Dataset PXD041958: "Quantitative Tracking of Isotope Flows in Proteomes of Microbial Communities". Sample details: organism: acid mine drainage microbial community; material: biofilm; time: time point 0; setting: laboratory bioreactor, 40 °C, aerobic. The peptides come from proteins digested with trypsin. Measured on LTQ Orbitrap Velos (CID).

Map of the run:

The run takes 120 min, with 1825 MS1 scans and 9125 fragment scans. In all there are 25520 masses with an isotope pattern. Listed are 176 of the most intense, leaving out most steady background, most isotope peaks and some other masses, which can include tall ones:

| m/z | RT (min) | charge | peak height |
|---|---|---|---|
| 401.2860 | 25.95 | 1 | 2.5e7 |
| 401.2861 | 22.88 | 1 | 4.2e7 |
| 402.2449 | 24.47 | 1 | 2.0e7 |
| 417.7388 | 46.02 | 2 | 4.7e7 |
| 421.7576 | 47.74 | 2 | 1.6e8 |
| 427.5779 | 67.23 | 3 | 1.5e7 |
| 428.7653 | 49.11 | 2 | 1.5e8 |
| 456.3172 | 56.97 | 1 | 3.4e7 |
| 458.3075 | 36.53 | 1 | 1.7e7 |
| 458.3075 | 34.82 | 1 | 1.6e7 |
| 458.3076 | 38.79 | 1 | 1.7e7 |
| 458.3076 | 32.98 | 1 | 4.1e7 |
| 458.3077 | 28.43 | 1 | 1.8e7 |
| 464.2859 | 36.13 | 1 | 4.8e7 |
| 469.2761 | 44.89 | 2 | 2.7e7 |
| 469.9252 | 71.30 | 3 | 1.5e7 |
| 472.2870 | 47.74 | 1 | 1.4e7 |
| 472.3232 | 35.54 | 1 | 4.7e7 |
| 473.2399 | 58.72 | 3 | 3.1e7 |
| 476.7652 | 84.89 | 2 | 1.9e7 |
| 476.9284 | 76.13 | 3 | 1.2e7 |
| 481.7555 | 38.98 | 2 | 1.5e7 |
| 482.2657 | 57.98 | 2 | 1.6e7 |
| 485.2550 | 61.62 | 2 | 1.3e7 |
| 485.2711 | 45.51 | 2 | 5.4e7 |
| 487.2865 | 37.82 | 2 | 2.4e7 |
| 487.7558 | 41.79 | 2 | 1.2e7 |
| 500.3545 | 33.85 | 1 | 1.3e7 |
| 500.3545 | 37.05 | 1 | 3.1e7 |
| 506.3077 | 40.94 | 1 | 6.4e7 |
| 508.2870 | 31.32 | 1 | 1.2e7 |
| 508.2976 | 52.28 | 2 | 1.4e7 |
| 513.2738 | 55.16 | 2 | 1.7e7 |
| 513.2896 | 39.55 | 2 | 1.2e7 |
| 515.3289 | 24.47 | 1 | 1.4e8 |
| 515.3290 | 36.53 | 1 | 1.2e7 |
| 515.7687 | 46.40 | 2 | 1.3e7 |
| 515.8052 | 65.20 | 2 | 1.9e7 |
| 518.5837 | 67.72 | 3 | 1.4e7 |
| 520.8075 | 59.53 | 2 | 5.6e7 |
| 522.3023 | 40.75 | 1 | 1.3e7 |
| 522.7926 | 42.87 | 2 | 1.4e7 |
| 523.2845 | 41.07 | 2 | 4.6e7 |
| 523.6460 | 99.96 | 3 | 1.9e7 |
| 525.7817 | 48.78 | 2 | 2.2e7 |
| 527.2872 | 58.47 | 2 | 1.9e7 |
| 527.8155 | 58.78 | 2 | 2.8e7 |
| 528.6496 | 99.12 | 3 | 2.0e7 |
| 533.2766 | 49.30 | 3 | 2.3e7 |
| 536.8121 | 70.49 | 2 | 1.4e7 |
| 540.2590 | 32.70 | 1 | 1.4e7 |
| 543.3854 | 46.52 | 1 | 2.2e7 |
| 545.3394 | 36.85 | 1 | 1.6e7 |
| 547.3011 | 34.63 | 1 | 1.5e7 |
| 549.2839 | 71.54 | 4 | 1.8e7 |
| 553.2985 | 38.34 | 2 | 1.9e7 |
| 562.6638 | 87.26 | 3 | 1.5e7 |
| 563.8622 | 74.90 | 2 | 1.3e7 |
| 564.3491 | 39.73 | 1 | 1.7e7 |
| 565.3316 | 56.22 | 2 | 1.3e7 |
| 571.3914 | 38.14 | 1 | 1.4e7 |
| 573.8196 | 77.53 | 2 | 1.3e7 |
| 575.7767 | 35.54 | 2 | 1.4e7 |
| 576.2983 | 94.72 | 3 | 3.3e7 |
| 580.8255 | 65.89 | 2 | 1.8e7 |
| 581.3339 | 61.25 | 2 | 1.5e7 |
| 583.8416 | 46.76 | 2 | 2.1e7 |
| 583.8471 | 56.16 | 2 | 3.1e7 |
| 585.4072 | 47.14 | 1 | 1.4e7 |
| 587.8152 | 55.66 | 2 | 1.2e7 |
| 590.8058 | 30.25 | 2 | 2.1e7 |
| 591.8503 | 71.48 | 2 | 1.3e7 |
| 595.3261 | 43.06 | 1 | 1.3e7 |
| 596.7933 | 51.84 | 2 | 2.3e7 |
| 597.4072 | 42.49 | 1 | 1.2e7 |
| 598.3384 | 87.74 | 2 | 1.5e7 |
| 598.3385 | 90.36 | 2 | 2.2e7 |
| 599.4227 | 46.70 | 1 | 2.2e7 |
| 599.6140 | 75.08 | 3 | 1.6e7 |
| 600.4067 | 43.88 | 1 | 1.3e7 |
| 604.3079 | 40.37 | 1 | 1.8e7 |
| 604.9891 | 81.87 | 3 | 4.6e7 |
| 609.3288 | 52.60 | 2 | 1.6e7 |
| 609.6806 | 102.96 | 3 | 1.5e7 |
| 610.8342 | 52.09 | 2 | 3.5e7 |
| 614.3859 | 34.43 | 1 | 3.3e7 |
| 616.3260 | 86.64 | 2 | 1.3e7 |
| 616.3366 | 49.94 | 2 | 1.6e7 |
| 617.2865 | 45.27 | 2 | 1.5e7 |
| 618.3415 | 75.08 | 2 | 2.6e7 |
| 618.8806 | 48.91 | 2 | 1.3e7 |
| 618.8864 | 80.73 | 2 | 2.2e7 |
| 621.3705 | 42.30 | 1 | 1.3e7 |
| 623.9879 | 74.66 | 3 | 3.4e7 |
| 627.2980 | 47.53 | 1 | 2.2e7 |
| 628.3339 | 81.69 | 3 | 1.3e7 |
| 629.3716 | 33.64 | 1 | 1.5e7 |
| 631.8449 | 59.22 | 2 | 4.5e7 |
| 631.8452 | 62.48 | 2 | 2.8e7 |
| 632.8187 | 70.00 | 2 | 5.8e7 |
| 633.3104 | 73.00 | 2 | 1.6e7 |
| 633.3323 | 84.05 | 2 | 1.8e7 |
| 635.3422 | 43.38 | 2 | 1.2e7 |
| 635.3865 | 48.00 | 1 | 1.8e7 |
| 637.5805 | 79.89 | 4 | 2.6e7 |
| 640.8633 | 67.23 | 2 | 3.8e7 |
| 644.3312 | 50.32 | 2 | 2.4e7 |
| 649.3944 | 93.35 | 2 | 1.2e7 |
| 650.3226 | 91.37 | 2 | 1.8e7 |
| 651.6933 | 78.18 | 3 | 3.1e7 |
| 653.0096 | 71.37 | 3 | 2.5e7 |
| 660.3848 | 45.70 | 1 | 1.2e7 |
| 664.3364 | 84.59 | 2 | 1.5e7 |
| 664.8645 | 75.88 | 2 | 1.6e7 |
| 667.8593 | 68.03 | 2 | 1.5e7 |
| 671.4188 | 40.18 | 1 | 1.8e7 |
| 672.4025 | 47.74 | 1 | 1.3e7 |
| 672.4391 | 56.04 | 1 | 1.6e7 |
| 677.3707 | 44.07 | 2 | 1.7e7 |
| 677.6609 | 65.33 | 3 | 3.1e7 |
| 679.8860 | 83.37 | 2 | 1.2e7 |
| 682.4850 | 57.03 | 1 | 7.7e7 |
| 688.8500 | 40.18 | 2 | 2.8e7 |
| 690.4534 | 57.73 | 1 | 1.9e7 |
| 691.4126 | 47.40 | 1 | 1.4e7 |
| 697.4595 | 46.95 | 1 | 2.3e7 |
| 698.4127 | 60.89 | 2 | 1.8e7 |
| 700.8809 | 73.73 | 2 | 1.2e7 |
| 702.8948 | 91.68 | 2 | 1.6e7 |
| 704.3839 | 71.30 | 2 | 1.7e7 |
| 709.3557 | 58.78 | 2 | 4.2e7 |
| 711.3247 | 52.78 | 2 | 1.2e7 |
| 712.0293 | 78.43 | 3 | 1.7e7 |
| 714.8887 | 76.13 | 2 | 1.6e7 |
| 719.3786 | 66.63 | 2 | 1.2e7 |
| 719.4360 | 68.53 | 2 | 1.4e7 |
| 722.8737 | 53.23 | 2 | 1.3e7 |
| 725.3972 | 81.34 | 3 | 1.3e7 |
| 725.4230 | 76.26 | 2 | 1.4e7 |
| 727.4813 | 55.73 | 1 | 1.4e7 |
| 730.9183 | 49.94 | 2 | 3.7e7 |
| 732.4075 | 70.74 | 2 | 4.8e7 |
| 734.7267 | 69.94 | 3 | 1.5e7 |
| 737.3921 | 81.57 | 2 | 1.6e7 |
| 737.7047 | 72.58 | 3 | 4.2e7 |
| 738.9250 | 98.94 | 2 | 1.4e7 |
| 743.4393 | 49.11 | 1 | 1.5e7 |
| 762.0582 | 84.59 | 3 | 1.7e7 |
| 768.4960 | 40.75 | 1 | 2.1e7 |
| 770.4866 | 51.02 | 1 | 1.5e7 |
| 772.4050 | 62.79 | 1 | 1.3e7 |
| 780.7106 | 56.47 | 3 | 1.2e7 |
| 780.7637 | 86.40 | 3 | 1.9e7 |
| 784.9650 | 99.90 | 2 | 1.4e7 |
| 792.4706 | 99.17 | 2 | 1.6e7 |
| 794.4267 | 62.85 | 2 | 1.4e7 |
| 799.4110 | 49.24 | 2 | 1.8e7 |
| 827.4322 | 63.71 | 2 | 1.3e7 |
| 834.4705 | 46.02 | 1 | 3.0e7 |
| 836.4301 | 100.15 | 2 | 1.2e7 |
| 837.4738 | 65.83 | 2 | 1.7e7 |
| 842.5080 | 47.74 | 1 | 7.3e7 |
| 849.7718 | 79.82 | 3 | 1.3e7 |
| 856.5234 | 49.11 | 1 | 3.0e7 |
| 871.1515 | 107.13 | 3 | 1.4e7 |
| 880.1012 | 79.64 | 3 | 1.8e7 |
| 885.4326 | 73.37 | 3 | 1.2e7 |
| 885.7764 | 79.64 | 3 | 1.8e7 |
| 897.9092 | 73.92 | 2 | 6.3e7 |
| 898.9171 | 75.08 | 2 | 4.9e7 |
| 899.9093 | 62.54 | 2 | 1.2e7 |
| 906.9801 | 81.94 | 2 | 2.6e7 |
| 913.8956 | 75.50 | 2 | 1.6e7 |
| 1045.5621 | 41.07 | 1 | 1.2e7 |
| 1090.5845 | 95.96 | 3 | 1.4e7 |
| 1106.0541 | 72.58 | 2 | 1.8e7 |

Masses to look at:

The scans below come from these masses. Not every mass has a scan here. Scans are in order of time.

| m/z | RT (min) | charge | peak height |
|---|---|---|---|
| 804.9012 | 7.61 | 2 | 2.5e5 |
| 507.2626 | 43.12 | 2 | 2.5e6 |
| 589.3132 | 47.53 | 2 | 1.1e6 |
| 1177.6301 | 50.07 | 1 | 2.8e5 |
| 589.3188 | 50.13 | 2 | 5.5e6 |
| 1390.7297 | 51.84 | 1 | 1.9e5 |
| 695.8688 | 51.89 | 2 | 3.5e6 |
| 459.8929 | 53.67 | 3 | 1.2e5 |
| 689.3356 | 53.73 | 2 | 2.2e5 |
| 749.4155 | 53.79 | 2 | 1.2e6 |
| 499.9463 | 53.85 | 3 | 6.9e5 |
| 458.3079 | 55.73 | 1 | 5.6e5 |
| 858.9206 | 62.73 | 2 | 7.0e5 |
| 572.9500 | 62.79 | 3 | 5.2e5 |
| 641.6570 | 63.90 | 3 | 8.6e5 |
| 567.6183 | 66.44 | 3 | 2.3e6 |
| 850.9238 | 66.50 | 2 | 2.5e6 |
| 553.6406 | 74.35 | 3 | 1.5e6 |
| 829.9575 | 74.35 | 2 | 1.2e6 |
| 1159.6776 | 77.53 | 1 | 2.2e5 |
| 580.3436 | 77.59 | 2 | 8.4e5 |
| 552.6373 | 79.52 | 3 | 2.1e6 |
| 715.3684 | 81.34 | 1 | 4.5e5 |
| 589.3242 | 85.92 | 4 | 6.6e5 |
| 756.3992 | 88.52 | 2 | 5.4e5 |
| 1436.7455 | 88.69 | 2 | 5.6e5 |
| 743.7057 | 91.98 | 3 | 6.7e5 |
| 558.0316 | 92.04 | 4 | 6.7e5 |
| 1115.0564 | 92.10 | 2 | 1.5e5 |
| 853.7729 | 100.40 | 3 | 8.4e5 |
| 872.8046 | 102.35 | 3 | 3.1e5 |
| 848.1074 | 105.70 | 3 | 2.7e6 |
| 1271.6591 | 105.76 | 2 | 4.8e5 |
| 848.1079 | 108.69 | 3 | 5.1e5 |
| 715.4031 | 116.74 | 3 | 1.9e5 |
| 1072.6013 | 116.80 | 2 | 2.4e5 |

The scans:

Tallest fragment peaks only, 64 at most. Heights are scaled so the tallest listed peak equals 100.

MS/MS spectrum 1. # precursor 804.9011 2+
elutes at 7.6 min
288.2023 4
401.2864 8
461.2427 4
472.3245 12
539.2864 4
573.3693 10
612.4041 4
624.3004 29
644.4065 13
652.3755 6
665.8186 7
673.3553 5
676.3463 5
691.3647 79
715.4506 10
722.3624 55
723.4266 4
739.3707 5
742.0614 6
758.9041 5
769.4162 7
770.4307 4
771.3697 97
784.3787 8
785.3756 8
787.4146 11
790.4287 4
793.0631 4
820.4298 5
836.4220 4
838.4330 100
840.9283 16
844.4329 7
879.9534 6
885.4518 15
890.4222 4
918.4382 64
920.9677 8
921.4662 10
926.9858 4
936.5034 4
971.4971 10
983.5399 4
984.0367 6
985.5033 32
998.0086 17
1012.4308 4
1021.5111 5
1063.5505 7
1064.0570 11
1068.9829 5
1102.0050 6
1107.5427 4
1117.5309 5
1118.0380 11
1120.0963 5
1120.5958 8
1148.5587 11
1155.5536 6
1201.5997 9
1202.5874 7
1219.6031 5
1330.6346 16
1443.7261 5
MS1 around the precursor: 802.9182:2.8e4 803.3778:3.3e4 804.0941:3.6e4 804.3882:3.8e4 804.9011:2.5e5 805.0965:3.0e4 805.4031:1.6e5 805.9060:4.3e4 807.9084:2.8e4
Ranking:
* FEIAYFFPSVEIF [firm, 99%]
Peak labels: 691.3647 (y6), 838.4330 (y7), 985.5033 (y8), 1148.5587 (y9), 1219.6031 (y10), 461.2427 (b4), 624.3004 (b5), 771.3697 (b6), 918.4382 (b7), 1201.5997 (b10), 1330.6346 (b11), 1443.7261 (b12), 673.3553 (y6-H2O), 820.4298 (y7-H2O)

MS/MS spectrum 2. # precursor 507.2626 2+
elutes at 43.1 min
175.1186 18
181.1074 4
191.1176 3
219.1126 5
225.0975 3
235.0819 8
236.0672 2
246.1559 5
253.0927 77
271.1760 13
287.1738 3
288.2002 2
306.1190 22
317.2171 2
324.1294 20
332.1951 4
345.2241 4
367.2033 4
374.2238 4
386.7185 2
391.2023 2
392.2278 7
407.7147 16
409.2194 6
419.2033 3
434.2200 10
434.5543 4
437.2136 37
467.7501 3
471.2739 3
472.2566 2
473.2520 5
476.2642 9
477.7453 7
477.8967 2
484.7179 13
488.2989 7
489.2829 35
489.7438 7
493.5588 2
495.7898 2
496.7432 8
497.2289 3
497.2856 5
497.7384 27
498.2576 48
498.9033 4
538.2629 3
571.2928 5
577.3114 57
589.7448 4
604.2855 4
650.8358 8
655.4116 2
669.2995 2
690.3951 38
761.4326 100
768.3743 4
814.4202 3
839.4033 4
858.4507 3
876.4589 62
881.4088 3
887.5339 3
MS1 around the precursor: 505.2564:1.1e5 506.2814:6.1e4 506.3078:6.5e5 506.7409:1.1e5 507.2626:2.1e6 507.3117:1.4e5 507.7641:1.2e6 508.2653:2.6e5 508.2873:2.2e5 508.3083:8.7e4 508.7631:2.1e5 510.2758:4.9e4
Ranking: none found

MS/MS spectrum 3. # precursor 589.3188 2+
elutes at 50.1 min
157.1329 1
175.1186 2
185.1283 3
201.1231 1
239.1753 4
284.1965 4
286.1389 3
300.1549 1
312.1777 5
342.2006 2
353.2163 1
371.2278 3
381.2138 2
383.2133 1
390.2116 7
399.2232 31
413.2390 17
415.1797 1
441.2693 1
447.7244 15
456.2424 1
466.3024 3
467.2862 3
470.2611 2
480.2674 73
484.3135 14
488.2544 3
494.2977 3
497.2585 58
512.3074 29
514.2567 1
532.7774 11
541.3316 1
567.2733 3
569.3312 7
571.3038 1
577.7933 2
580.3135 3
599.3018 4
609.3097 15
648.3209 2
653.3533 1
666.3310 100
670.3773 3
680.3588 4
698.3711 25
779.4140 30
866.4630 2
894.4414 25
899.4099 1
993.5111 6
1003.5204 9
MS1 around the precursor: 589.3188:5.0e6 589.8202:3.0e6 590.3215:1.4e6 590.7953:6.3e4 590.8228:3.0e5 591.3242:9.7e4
Ranking:
* LAVDIGEPAHR [firm, 99%]
Peak labels: 175.1186 (y1), 312.1777 (y2), 383.2133 (y3), 480.2674 (y4), 609.3097 (y5), 666.3310 (y6), 779.4140 (y7), 390.2116 (y7^2), 894.4414 (y8), 447.7244 (y8^2), 993.5111 (y9), 497.2585 (y9^2), 532.7774 (y10^2), 185.1283 (b2), 284.1965 (b3), 399.2232 (b4), 512.3074 (b5), 569.3312 (b6), 698.3711 (b7), 866.4630 (b9), 1003.5204 (b10), 648.3209 (y6-H2O), 488.2544 (y9-H2O^2), 381.2138 (b4-H2O), 494.2977 (b5-H2O), 680.3588 (b7-H2O), 157.1329 (a2), 371.2278 (a4), 484.3135 (a5), 541.3316 (a6), 670.3773 (a7), 580.3135 (p-H2O^2), 286.1389 (int(AVD)), 300.1549 (int(IGE)), 415.1797 (int(DIGE))

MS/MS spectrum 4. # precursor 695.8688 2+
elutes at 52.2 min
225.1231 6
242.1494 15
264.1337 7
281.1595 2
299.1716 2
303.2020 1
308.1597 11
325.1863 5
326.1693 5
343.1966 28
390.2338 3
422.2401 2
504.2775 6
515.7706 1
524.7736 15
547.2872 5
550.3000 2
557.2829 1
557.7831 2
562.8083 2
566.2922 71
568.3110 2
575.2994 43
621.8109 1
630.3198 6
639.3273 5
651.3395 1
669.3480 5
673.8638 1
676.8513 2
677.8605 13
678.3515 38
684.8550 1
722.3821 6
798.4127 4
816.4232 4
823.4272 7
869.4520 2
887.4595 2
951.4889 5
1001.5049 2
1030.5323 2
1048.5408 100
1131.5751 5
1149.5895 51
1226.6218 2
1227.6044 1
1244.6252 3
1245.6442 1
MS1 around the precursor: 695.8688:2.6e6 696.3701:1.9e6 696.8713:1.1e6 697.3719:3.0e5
Ranking:
* IQTPQTFANSGVK [firm, 99%]
Peak labels: 303.2020 (y3), 390.2338 (y4), 504.2775 (y5), 722.3821 (y7), 823.4272 (y8), 951.4889 (y9), 1048.5408 (y10), 524.7736 (y10^2), 1149.5895 (y11), 575.2994 (y11^2), 639.3273 (y12^2), 242.1494 (b2), 343.1966 (b3), 568.3110 (b5), 816.4232 (b7), 887.4595 (b8), 1001.5049 (b9), 1244.6252 (b12), 1030.5323 (y10-H2O), 515.7706 (y10-H2O^2), 1131.5751 (y11-H2O), 566.2922 (y11-H2O^2), 630.3198 (y12-H2O^2), 225.1231 (b2-NH3), 325.1863 (b3-H2O), 326.1693 (b3-NH3), 422.2401 (b4-H2O), 550.3000 (b5-H2O), 651.3395 (b6-H2O), 798.4127 (b7-H2O), 869.4520 (b8-H2O), 1226.6218 (b12-H2O), 1227.6044 (b12-NH3)

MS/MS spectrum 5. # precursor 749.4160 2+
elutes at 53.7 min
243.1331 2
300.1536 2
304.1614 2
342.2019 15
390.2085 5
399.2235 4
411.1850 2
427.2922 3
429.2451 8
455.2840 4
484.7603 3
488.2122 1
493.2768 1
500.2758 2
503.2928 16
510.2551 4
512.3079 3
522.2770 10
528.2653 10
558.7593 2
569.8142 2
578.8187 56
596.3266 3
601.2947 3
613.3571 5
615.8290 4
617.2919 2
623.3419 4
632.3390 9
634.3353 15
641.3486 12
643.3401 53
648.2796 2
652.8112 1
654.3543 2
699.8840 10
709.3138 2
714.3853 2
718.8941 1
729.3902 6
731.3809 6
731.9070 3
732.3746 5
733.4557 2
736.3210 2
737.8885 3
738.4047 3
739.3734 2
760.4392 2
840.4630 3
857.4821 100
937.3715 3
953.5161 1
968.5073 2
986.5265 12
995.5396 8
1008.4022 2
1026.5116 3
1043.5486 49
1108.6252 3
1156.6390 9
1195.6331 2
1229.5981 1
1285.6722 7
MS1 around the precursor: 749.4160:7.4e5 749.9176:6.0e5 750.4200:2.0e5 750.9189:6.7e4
Ranking:
* VIEIGEPKEINTR [firm, 99%]
Peak labels: 390.2085 (y3), 503.2928 (y4), 632.3390 (y5), 857.4821 (y7), 429.2451 (y7^2), 986.5265 (y8), 1043.5486 (y9), 522.2770 (y9^2), 1156.6390 (y10), 578.8187 (y10^2), 1285.6722 (y11), 643.3401 (y11^2), 699.8840 (y12^2), 342.2019 (b3), 455.2840 (b4), 512.3079 (b5), 641.3486 (b6), 738.4047 (b7), 995.5396 (b9), 1108.6252 (b10), 840.4630 (y7-NH3), 968.5073 (y8-H2O), 484.7603 (y8-H2O^2), 1026.5116 (y9-NH3), 569.8142 (y10-H2O^2), 634.3353 (y11-H2O^2), 623.3419 (b6-H2O), 427.2922 (a4), 613.3571 (a6), 243.1331 (int(IE)), 300.1536 (int(EIG))

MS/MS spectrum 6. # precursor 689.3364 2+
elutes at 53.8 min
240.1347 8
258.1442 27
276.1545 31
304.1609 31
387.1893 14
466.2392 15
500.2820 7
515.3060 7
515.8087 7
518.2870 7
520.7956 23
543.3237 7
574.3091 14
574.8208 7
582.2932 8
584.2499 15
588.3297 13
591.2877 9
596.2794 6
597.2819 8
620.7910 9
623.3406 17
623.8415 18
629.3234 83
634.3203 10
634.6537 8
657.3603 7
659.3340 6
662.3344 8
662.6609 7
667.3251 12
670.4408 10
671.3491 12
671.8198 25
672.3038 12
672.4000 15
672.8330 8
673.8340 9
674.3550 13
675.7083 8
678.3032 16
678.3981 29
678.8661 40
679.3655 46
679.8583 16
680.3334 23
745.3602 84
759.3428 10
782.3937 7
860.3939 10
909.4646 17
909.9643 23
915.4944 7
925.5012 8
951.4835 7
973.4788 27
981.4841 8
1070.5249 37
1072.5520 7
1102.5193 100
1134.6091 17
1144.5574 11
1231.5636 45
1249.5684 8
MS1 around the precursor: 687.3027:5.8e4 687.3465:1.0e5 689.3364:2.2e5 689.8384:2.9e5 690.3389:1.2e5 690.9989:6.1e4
Ranking:
* YFREYTLEEK [good, 85%]
* anything else [speculative, 15%]
Peak labels: 276.1545 (y2), 518.2870 (y4), 782.3937 (y6), 596.2794 (b4), 759.3428 (b5), 860.3939 (b6), 973.4788 (b7), 1102.5193 (b8), 1231.5636 (b9), 258.1442 (y2-H2O), 387.1893 (y3-H2O), 680.3334 (p-H2O^2)

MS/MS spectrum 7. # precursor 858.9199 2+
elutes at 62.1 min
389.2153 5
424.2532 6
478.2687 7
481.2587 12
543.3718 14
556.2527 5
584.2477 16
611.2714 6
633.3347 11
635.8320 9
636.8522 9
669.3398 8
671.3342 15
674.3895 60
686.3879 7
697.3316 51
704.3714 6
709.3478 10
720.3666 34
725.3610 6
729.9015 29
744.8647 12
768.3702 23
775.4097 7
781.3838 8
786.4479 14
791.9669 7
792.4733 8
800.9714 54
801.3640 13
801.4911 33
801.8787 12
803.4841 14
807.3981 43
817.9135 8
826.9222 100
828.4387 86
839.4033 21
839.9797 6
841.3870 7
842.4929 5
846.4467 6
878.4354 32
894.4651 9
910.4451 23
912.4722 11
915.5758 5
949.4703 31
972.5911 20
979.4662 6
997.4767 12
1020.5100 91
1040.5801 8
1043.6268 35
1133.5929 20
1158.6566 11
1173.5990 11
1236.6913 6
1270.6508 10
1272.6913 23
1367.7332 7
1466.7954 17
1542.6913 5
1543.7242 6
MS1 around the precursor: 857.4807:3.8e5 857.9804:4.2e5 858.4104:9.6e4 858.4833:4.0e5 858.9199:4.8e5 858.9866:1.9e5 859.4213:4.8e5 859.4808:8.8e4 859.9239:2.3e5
Ranking:
* N[Deamidated]LAM[Oxidation]HIAAASPAYVDR [firm, 98%]
Peak labels: 389.2153 (y3), 720.3666 (y6), 807.3981 (y7), 878.4354 (y8), 949.4703 (y9), 1020.5100 (y10), 1133.5929 (y11), 1270.6508 (y12), 635.8320 (y12^2), 709.3478 (y13^2), 744.8647 (y14^2), 584.2477 (b5), 697.3316 (b6), 768.3702 (b7), 839.4033 (b8), 910.4451 (b9), 997.4767 (b10), 633.3347 (b6-CH4SO), 704.3714 (b7-CH4SO), 775.4097 (b8-CH4SO), 846.4467 (b9-CH4SO), 979.4662 (b10-H2O), 556.2527 (a5), 669.3398 (a6), 826.9222 (p-CH4SO^2)

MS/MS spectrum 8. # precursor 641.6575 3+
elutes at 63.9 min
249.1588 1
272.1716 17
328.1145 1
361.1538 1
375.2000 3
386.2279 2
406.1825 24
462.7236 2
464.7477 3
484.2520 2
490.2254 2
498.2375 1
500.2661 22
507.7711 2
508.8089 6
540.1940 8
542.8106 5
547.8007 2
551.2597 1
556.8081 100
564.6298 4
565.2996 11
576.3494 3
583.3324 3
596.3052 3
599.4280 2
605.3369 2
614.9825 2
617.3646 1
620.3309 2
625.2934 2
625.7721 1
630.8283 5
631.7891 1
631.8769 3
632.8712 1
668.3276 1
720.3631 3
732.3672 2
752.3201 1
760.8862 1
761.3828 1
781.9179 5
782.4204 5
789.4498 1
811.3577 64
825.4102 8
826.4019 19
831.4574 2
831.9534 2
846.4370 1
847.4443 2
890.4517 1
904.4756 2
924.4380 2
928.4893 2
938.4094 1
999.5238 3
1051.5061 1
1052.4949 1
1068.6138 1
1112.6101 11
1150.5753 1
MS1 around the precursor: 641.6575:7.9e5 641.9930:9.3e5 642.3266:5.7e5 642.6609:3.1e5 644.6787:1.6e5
Ranking:
* SPAHEPLPVAIPDDPDPR [good, 90%]
Peak labels: 272.1716 (y2), 484.2520 (y4), 811.3577 (y7), 406.1825 (y7^2), 924.4380 (y8), 462.7236 (y8^2), 596.3052 (y11^2), 732.3672 (b7), 928.4893 (b9), 464.7477 (b9^2), 999.5238 (b10), 500.2661 (b10^2), 1112.6101 (b11), 556.8081 (b11^2), 605.3369 (b12^2), 720.3631 (b14^2), 826.4019 (b16^2), 825.4102 (y15-H2O^2), 547.8007 (b11-H2O^2), 328.1145 (int(PDD)), 540.1940 (int(PDDPD))

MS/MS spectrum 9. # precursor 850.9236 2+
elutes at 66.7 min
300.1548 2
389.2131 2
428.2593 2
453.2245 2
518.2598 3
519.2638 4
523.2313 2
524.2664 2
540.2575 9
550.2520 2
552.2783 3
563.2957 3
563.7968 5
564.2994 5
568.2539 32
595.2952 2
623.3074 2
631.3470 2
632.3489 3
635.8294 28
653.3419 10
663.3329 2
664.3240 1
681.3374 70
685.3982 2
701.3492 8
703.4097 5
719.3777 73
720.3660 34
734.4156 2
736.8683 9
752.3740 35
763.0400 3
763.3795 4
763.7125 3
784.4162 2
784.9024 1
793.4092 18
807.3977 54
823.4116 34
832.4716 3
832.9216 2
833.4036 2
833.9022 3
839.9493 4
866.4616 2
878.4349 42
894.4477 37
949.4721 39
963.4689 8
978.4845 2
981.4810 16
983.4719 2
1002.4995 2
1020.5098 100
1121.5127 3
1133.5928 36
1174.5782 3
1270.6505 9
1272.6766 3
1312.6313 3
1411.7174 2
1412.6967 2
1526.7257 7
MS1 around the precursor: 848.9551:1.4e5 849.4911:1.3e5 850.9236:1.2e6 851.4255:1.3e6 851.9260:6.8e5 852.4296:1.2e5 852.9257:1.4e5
Against scan 7, the neutral mass is about 15.99 Da lighter. Recurring here: that scan's y6, y7, y8, y9, y10, y11, y12 and y12^2. Moved by the same mass: that scan's b5 to 568.2539, b6 to 681.3374, b7 to 752.3740, b8 to 823.4116, b9 to 894.4477.
Ranking:
* N[Deamidated]LAMHIAAASPAYVDR [firm, 99%]
Peak labels: 389.2131 (y3), 552.2783 (y4), 623.3074 (y5), 720.3660 (y6), 807.3977 (y7), 878.4349 (y8), 949.4721 (y9), 1020.5098 (y10), 1133.5928 (y11), 1270.6505 (y12), 635.8294 (y12^2), 701.3492 (y13^2), 736.8683 (y14^2), 793.4092 (y15^2), 300.1548 (b3), 568.2539 (b5), 681.3374 (b6), 752.3740 (b7), 823.4116 (b8), 894.4477 (b9), 981.4810 (b10), 1312.6313 (b13), 1526.7257 (b15), 1002.4995 (y10-H2O), 784.9024 (y15-NH3^2), 663.3329 (b6-H2O), 963.4689 (b10-H2O), 540.2575 (a5), 653.3419 (a6), 453.2245 (int(LAMH))

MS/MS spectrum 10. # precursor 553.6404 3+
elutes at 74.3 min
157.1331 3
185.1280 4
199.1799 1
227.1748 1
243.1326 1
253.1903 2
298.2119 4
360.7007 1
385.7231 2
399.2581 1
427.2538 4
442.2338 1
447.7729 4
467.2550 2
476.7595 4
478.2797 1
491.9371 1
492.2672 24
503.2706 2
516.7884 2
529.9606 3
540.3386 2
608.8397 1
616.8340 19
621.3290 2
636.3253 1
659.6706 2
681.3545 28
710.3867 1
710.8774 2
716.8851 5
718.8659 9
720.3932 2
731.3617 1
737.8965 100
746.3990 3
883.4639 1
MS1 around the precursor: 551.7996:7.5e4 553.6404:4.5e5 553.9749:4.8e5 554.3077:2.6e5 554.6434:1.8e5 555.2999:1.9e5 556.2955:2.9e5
Ranking:
* ALLEINPEFRESLK [good, 90%]
Peak labels: 503.2706 (y8^2), 616.8340 (y10^2), 681.3545 (y11^2), 737.8965 (y12^2), 492.2672 (y12^3), 529.9606 (y13^3), 185.1280 (b2), 298.2119 (b3), 427.2538 (b4), 540.3386 (b5), 157.1331 (a2), 399.2581 (a4), 199.1799 (int(LL-CO)), 227.1748 (int(LL)), 243.1326 (int(LE))

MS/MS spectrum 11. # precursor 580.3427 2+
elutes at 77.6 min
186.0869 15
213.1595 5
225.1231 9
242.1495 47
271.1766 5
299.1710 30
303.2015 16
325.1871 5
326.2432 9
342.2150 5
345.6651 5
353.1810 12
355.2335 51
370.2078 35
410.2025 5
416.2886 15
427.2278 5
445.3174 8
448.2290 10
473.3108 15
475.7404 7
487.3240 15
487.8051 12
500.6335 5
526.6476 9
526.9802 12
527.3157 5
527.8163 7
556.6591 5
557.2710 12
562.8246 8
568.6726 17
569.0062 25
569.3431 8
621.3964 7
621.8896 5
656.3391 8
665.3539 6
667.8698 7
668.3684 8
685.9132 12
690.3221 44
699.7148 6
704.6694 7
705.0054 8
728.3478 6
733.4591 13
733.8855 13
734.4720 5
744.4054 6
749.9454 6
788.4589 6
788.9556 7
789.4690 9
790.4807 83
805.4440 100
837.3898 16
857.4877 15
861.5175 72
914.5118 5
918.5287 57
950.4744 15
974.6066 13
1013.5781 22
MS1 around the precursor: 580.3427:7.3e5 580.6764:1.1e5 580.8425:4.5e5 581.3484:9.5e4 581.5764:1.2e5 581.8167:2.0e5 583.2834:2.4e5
Ranking:
* ANIAGFVALGVK [firm, 99%]
Peak labels: 303.2015 (y3), 416.2886 (y4), 487.3240 (y5), 733.4591 (y7), 790.4807 (y8), 861.5175 (y9), 974.6066 (y10), 487.8051 (y10^2), 186.0869 (b2), 299.1710 (b3), 370.2078 (b4), 427.2278 (b5), 744.4054 (b8), 857.4877 (b9), 914.5118 (b10), 1013.5781 (b11), 353.1810 (b4-NH3), 410.2025 (b5-NH3), 557.2710 (b6-NH3), 656.3391 (b7-NH3), 271.1766 (a3), 342.2150 (a4), 242.1495 (int(IAG))

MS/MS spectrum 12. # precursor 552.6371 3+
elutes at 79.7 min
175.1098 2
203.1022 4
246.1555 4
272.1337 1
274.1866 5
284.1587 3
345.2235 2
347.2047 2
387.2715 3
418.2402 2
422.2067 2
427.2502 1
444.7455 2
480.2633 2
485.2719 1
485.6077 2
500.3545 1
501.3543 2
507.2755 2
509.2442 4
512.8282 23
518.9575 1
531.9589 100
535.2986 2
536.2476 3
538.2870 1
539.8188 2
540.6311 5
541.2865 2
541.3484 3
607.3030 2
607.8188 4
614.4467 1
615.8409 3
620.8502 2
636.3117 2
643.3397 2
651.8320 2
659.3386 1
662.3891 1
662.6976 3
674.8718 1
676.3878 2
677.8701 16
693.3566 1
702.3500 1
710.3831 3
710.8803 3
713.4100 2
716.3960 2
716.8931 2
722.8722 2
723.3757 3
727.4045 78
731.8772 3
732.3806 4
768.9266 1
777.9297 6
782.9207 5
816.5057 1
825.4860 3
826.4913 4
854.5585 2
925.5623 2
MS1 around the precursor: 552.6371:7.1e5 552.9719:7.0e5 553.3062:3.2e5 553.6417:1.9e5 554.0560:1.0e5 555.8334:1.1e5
Ranking:
* TTVNYALATFDALKK [tentative, 40%]
* anything else [tentative, 60%]
Peak labels: 620.8502 (y11^2), 677.8701 (y12^2), 727.4045 (y13^2), 485.2719 (y13^3), 777.9297 (y14^2), 518.9575 (y14^3), 203.1022 (b2), 768.9266 (y14-H2O^2), 284.1587 (b3-H2O), 175.1098 (a2), 485.6077 (y13^3 M+1)

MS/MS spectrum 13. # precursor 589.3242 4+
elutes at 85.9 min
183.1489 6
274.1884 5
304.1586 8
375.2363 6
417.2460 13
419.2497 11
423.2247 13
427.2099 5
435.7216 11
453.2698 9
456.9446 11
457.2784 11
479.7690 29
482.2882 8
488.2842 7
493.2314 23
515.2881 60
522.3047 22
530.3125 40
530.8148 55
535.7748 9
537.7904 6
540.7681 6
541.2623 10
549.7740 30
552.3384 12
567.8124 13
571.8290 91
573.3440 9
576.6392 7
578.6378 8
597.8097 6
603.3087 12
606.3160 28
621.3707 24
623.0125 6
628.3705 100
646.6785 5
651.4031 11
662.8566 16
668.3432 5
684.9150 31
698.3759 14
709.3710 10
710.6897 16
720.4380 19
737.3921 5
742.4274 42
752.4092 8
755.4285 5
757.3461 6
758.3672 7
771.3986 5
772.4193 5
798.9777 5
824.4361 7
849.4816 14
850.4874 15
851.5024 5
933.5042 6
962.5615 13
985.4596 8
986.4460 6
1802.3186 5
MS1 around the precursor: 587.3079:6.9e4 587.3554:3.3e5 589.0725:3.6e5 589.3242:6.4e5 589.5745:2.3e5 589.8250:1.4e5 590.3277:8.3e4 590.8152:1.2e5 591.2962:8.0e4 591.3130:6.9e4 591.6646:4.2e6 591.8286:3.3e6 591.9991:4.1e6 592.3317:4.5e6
Ranking:
* VKNQGDDLDILIALNKDALER picked at isotope +1 [firm, 99%]
Peak labels: 304.1586 (y2), 417.2460 (y3), 488.2842 (y4), 603.3087 (y5), 423.2247 (y7^2), 479.7690 (y8^2), 515.2881 (y9^2), 571.8290 (y10^2), 628.3705 (y11^2), 419.2497 (y11^3), 684.9150 (y12^2), 456.9446 (y12^3), 742.4274 (y13^2), 709.3710 (y19^3), 757.3461 (b7), 435.7216 (b8^2), 985.4596 (b9), 493.2314 (b9^2), 549.7740 (b10^2), 606.3160 (b11^2), 662.8566 (b12^2), 698.3759 (b13^2), 933.5042 (b17^2), 427.2099 (b8-NH3^2), 540.7681 (b10-H2O^2), 541.2623 (b10-NH3^2), 597.8097 (b11-NH3^2), 457.2784 (y12^3 M+1)

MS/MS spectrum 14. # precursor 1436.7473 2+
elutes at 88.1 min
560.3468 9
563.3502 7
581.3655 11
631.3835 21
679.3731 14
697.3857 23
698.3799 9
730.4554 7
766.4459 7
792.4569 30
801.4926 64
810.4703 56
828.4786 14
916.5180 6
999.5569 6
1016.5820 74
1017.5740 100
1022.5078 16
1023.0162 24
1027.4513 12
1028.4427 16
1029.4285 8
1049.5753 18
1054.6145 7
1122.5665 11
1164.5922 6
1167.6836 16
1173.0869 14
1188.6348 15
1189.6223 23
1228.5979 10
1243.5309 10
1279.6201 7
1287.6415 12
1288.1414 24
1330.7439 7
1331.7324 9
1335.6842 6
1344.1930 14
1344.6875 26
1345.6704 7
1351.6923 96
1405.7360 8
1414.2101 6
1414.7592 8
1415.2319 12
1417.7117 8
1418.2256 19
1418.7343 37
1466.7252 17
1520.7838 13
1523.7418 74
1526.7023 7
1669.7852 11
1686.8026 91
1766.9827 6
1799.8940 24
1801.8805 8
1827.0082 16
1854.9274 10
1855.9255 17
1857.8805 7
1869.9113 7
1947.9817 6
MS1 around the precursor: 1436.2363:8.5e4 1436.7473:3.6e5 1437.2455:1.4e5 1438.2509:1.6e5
Ranking: unassigned

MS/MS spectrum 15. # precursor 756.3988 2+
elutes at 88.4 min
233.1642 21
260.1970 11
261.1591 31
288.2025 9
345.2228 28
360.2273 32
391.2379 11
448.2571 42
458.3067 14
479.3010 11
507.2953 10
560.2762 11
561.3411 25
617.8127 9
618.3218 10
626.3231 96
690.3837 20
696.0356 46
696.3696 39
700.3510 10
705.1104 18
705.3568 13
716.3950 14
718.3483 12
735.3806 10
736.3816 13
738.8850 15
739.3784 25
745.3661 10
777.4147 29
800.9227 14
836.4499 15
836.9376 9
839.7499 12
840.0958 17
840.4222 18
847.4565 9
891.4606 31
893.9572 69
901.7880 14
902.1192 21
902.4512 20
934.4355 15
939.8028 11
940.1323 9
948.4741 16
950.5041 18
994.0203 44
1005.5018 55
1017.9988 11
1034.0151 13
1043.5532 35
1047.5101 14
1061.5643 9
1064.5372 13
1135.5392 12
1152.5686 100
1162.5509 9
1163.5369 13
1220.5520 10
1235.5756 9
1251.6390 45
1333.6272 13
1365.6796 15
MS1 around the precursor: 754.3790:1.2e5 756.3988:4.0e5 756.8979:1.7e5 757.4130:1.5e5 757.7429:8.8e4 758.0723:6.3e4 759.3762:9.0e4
Ranking:
* LFVFNNSELGMIK [firm, 99%]
Peak labels: 260.1970 (y2), 391.2379 (y3), 448.2571 (y4), 561.3411 (y5), 690.3837 (y6), 777.4147 (y7), 891.4606 (y8), 1005.5018 (y9), 1152.5686 (y10), 1251.6390 (y11), 626.3231 (y11^2), 261.1591 (b2), 360.2273 (b3), 507.2953 (b4), 735.3806 (b6), 1064.5372 (b9), 1365.6796 (b12), 1135.5392 (y10-NH3), 617.8127 (y11-NH3^2), 718.3483 (b6-NH3), 934.4355 (b8-NH3), 1047.5101 (b9-NH3), 1235.5756 (b11-NH3), 233.1642 (a2), 479.3010 (a4)

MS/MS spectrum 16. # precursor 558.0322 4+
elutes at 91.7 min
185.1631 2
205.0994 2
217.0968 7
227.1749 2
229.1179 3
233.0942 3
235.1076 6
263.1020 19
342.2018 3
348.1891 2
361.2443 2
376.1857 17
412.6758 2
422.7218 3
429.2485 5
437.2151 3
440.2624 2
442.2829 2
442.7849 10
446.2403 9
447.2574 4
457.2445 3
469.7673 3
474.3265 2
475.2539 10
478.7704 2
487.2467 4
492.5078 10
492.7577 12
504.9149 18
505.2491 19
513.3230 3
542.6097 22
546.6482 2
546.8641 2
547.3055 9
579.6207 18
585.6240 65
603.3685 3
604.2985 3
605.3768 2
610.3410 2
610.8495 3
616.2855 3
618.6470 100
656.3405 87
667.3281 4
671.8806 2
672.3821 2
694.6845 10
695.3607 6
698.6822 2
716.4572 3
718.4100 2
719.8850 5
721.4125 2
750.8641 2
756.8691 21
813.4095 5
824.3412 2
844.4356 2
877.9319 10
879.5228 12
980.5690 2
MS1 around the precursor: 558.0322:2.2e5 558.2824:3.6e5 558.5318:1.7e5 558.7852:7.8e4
Ranking:
* FDIVEIPEEFKEEASKYR [good, 90%]
Peak labels: 756.8691 (y12^2), 504.9149 (y12^3), 813.4095 (y13^2), 542.6097 (y13^3), 877.9319 (y14^2), 585.6240 (y14^3), 618.6470 (y15^3), 656.3405 (y16^3), 492.5078 (y16^4), 694.6845 (y17^3), 263.1020 (b2), 376.1857 (b3), 475.2539 (b4), 604.2985 (b5), 457.2445 (b4-H2O), 235.1076 (a2), 348.1891 (a3), 447.2574 (a4), 229.1179 (int(DI)), 342.2018 (int(IVE)), 492.7577 (y16^4 M+1), 505.2491 (y12^3 M+1)

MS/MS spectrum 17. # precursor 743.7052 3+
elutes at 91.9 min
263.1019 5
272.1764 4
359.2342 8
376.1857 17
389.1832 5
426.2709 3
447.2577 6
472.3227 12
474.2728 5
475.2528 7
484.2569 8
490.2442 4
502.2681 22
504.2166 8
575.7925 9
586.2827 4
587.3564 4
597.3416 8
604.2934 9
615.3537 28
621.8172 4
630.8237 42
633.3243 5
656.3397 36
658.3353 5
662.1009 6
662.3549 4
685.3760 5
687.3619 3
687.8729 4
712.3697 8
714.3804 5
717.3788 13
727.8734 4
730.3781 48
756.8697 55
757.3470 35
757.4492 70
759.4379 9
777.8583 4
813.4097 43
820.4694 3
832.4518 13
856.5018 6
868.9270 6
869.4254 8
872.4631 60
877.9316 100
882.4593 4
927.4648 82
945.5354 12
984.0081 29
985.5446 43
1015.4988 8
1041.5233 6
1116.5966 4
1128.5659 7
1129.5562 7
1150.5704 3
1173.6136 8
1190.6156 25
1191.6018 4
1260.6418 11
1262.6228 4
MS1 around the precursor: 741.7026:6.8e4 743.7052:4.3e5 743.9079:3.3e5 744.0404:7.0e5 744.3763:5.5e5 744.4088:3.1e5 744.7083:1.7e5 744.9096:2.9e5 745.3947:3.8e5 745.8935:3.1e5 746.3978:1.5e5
Same neutral mass as scan 16, in a different charge state and at about the same time. The peaks in common include scan 16's b2, b3, b4, b5, y12^2, y13^2, y14^2 and y16^3.
Ranking:
* FDIVEIPEEFKEEASKYR [good, 90%]
Peak labels: 756.8697 (y12^2), 813.4097 (y13^2), 877.9316 (y14^2), 927.4648 (y15^2), 984.0081 (y16^2), 656.3397 (y16^3), 1041.5233 (y17^2), 263.1019 (b2), 376.1857 (b3), 475.2528 (b4), 604.2934 (b5), 717.3788 (b6), 868.9270 (y14-H2O^2), 869.4254 (y14-NH3^2), 586.2827 (b5-H2O), 447.2577 (a4)

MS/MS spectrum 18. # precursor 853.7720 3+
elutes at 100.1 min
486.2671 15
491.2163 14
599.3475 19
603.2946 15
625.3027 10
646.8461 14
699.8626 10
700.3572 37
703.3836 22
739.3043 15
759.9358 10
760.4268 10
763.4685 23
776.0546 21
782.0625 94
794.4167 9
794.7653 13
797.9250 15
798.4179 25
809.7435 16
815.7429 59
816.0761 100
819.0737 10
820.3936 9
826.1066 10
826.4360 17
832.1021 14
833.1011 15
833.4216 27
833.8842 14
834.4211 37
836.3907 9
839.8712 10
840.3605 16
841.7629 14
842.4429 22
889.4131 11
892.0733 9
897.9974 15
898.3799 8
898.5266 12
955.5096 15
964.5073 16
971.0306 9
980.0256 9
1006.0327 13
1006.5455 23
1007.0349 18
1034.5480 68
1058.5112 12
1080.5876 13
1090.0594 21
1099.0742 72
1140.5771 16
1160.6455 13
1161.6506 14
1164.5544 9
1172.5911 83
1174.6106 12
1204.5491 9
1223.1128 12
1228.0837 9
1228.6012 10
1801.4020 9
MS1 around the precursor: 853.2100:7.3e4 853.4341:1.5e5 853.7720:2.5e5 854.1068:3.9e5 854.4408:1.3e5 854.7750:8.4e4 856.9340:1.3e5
Ranking:
* ITM[Oxidation]EGTDYLILREEDILGVFSK picked at isotope +1 [firm, 99%]
Peak labels: 763.4685 (y7), 646.8461 (y11^2), 703.3836 (y12^2), 759.9358 (y13^2), 897.9974 (y15^2), 955.5096 (y16^2), 1006.0327 (y17^2), 1034.5480 (y18^2), 1099.0742 (y19^2), 1172.5911 (y20^2), 782.0625 (y20^3), 1223.1128 (y21^2), 815.7429 (y21^3), 491.2163 (b4), 1090.0594 (y19-H2O^2), 889.4131 (b15-H2O^2), 832.1021 (p-CH4SO^3), 816.0761 (y21^3 M+1)

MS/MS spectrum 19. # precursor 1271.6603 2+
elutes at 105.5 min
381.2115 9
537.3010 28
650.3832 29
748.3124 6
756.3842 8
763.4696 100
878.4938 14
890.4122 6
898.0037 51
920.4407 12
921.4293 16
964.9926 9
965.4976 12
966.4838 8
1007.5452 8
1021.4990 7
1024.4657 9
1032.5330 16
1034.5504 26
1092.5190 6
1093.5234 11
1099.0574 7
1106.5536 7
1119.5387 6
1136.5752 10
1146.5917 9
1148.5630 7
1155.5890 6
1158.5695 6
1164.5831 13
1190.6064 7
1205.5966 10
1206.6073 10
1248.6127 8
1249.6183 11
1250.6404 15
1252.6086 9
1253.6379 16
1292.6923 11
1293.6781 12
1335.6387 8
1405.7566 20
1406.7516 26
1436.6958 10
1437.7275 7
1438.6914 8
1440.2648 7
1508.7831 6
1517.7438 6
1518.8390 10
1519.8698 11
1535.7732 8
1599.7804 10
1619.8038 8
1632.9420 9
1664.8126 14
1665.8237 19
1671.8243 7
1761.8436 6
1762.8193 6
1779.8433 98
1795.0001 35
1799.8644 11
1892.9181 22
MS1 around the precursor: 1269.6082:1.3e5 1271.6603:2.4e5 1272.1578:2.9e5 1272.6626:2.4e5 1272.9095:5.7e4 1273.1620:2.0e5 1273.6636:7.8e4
Ranking:
* ITMEGTDYLILREEDILGVFSK [firm, 99%]
Peak labels: 381.2115 (y3), 537.3010 (y5), 650.3832 (y6), 763.4696 (y7), 878.4938 (y8), 1007.5452 (y9), 1136.5752 (y10), 1292.6923 (y11), 1405.7566 (y12), 1518.8390 (y13), 1795.0001 (y15), 898.0037 (y15^2), 1034.5504 (y18^2), 1099.0574 (y19^2), 1164.5831 (y20^2), 748.3124 (b7), 1024.4657 (b9), 1250.6404 (b11), 1406.7516 (b12), 1535.7732 (b13), 1664.8126 (b14), 1779.8433 (b15), 890.4122 (b15^2), 1892.9181 (b16), 1155.5890 (y20-H2O^2), 1206.6073 (y21-NH3^2), 1119.5387 (b10-H2O), 1517.7438 (b13-H2O), 1761.8436 (b15-H2O), 1762.8193 (b15-NH3), 1146.5917 (b20-NH3^2), 1665.8237 (b14 M+1)

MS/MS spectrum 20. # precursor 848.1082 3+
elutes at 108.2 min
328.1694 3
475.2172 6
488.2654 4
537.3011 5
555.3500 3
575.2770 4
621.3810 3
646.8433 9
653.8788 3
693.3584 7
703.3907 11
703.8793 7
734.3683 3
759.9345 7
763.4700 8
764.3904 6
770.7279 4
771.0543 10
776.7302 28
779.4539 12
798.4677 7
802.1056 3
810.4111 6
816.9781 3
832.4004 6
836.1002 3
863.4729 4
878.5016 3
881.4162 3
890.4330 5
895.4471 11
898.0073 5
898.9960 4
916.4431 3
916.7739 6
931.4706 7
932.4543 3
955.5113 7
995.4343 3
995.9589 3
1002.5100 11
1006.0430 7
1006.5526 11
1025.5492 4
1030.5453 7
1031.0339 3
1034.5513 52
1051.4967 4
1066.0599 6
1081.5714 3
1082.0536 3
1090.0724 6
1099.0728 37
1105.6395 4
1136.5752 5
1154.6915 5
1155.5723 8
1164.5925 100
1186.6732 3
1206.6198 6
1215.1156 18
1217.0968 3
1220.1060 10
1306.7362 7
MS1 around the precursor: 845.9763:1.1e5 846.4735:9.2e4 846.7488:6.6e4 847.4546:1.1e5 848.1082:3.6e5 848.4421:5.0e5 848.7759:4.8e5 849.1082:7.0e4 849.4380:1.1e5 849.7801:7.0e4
The same neutral mass as scan 19, at another charge, but 3 min later. Shared peaks include that scan's y5, y7, y8, y10, y15^2, y18^2, y19^2 and y20^2.
Ranking:
* ITMEGTDYLILREEDILGVFSK [firm, 99%]
Peak labels: 537.3011 (y5), 763.4700 (y7), 878.5016 (y8), 1136.5752 (y10), 646.8433 (y11^2), 703.3907 (y12^2), 759.9345 (y13^2), 898.0073 (y15^2), 955.5113 (y16^2), 1006.0430 (y17^2), 1034.5513 (y18^2), 1099.0728 (y19^2), 1164.5925 (y20^2), 776.7302 (y20^3), 1215.1156 (y21^2), 810.4111 (y21^3), 475.2172 (b4), 703.8793 (b12^2), 890.4330 (b15^2), 1081.5714 (b19^2), 1025.5492 (y18-H2O^2), 1090.0724 (y19-H2O^2), 1155.5723 (y20-H2O^2), 1206.6198 (y21-NH3^2), 328.1694 (b3-H2O), 881.4162 (b15-H2O^2), 1006.5526 (y17^2 M+1)

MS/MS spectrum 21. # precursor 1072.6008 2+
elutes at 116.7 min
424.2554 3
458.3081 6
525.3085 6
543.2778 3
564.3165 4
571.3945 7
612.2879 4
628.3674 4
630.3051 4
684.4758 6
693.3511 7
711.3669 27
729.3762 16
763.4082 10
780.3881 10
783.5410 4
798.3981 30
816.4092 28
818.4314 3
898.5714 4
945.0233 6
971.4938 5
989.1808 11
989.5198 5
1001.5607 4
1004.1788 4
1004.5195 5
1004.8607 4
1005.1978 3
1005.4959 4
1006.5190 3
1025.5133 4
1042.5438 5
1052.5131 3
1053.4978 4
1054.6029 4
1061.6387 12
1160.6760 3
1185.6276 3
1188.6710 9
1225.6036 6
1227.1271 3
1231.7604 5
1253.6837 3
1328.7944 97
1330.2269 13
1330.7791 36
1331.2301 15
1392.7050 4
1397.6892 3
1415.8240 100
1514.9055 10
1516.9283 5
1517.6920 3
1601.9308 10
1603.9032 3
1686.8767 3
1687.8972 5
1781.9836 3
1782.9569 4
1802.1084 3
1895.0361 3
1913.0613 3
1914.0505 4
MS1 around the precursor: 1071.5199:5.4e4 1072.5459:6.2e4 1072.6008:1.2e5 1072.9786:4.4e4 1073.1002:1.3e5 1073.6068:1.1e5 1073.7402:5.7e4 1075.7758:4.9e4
Ranking:
* AALTGQ[Deamidated]SVSPGIYDVLLLLGR [good, 95%]
Peak labels: 458.3081 (y4), 571.3945 (y5), 684.4758 (y6), 783.5410 (y7), 898.5714 (y8), 1061.6387 (y9), 1328.7944 (y12), 1415.8240 (y13), 1514.9055 (y14), 1601.9308 (y15), 945.0233 (y18^2), 1001.5607 (y19^2), 543.2778 (b6), 630.3051 (b7), 729.3762 (b8), 816.4092 (b9), 1686.8767 (b17), 1913.0613 (b19), 711.3669 (b8-H2O), 798.3981 (b9-H2O), 1781.9836 (b18-H2O), 1782.9569 (b18-NH3), 1895.0361 (b19-H2O), 1914.0505 (b19 M+1)

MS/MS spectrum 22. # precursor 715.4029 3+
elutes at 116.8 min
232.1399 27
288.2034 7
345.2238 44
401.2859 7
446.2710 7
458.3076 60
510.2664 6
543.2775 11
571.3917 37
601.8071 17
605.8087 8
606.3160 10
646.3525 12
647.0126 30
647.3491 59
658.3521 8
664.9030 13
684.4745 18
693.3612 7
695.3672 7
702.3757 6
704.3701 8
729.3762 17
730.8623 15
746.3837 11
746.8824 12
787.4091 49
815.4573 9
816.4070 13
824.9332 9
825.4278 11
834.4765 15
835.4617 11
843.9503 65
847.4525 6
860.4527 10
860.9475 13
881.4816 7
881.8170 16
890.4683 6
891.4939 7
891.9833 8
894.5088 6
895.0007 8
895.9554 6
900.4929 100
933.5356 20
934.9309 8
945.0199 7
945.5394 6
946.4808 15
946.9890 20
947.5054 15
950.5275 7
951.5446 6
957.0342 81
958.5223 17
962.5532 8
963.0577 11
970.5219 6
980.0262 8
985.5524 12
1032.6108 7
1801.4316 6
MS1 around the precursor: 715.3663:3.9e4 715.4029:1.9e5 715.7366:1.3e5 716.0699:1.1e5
The same neutral mass as scan 21, at another charge and at about the same time. The peaks in common include scan 21's b6, b8, b9, y4, y5, y6 and y18^2.
Ranking:
* AALTGQ[Deamidated]SVSPGIYDVLLLLGR [good, 95%]
Peak labels: 232.1399 (y2), 345.2238 (y3), 458.3076 (y4), 571.3917 (y5), 684.4745 (y6), 664.9030 (y12^2), 945.0199 (y18^2), 543.2775 (b6), 729.3762 (b8), 816.4070 (b9)

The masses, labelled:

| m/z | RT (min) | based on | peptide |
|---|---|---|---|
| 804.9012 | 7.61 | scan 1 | FEIAYFFPSVEIF |
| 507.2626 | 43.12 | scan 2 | unassigned |
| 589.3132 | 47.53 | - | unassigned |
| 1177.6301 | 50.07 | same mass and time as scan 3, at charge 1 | LAVDIGEPAHR |
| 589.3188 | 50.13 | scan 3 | LAVDIGEPAHR |
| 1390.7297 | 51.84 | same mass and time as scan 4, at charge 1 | IQTPQTFANSGVK |
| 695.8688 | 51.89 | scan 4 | IQTPQTFANSGVK |
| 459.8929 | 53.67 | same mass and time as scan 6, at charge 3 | YFREYTLEEK |
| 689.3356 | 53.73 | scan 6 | YFREYTLEEK |
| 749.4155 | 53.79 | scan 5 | VIEIGEPKEINTR |
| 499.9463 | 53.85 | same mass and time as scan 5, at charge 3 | VIEIGEPKEINTR |
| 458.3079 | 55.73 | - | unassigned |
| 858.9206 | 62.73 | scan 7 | N[Deamidated]LAM[Oxidation]HIAAASPAYVDR |
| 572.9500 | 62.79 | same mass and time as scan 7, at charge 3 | N[Deamidated]LAM[Oxidation]HIAAASPAYVDR |
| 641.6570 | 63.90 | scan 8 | SPAHEPLPVAIPDDPDPR |
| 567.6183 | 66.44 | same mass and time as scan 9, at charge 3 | N[Deamidated]LAMHIAAASPAYVDR |
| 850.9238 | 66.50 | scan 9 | N[Deamidated]LAMHIAAASPAYVDR |
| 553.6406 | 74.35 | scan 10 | ALLEINPEFRESLK |
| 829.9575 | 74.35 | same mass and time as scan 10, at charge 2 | ALLEINPEFRESLK |
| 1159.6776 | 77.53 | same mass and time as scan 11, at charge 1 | ANIAGFVALGVK |
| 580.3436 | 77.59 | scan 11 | ANIAGFVALGVK |
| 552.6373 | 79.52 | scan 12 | TTVNYALATFDALKK (only a guess) |
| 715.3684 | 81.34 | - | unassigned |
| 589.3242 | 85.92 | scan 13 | VKNQGDDLDILIALNKDALER picked at isotope +1 |
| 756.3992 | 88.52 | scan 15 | LFVFNNSELGMIK |
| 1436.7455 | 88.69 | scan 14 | unassigned |
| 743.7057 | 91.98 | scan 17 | FDIVEIPEEFKEEASKYR |
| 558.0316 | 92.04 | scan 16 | FDIVEIPEEFKEEASKYR |
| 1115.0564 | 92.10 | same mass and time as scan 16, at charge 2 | FDIVEIPEEFKEEASKYR |
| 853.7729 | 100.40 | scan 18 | ITM[Oxidation]EGTDYLILREEDILGVFSK picked at isotope +1 |
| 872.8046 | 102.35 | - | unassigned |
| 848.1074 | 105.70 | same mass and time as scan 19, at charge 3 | ITMEGTDYLILREEDILGVFSK |
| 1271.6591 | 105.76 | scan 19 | ITMEGTDYLILREEDILGVFSK |
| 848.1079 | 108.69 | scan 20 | ITMEGTDYLILREEDILGVFSK |
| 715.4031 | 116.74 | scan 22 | AALTGQ[Deamidated]SVSPGIYDVLLLLGR |
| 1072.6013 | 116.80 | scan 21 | AALTGQ[Deamidated]SVSPGIYDVLLLLGR |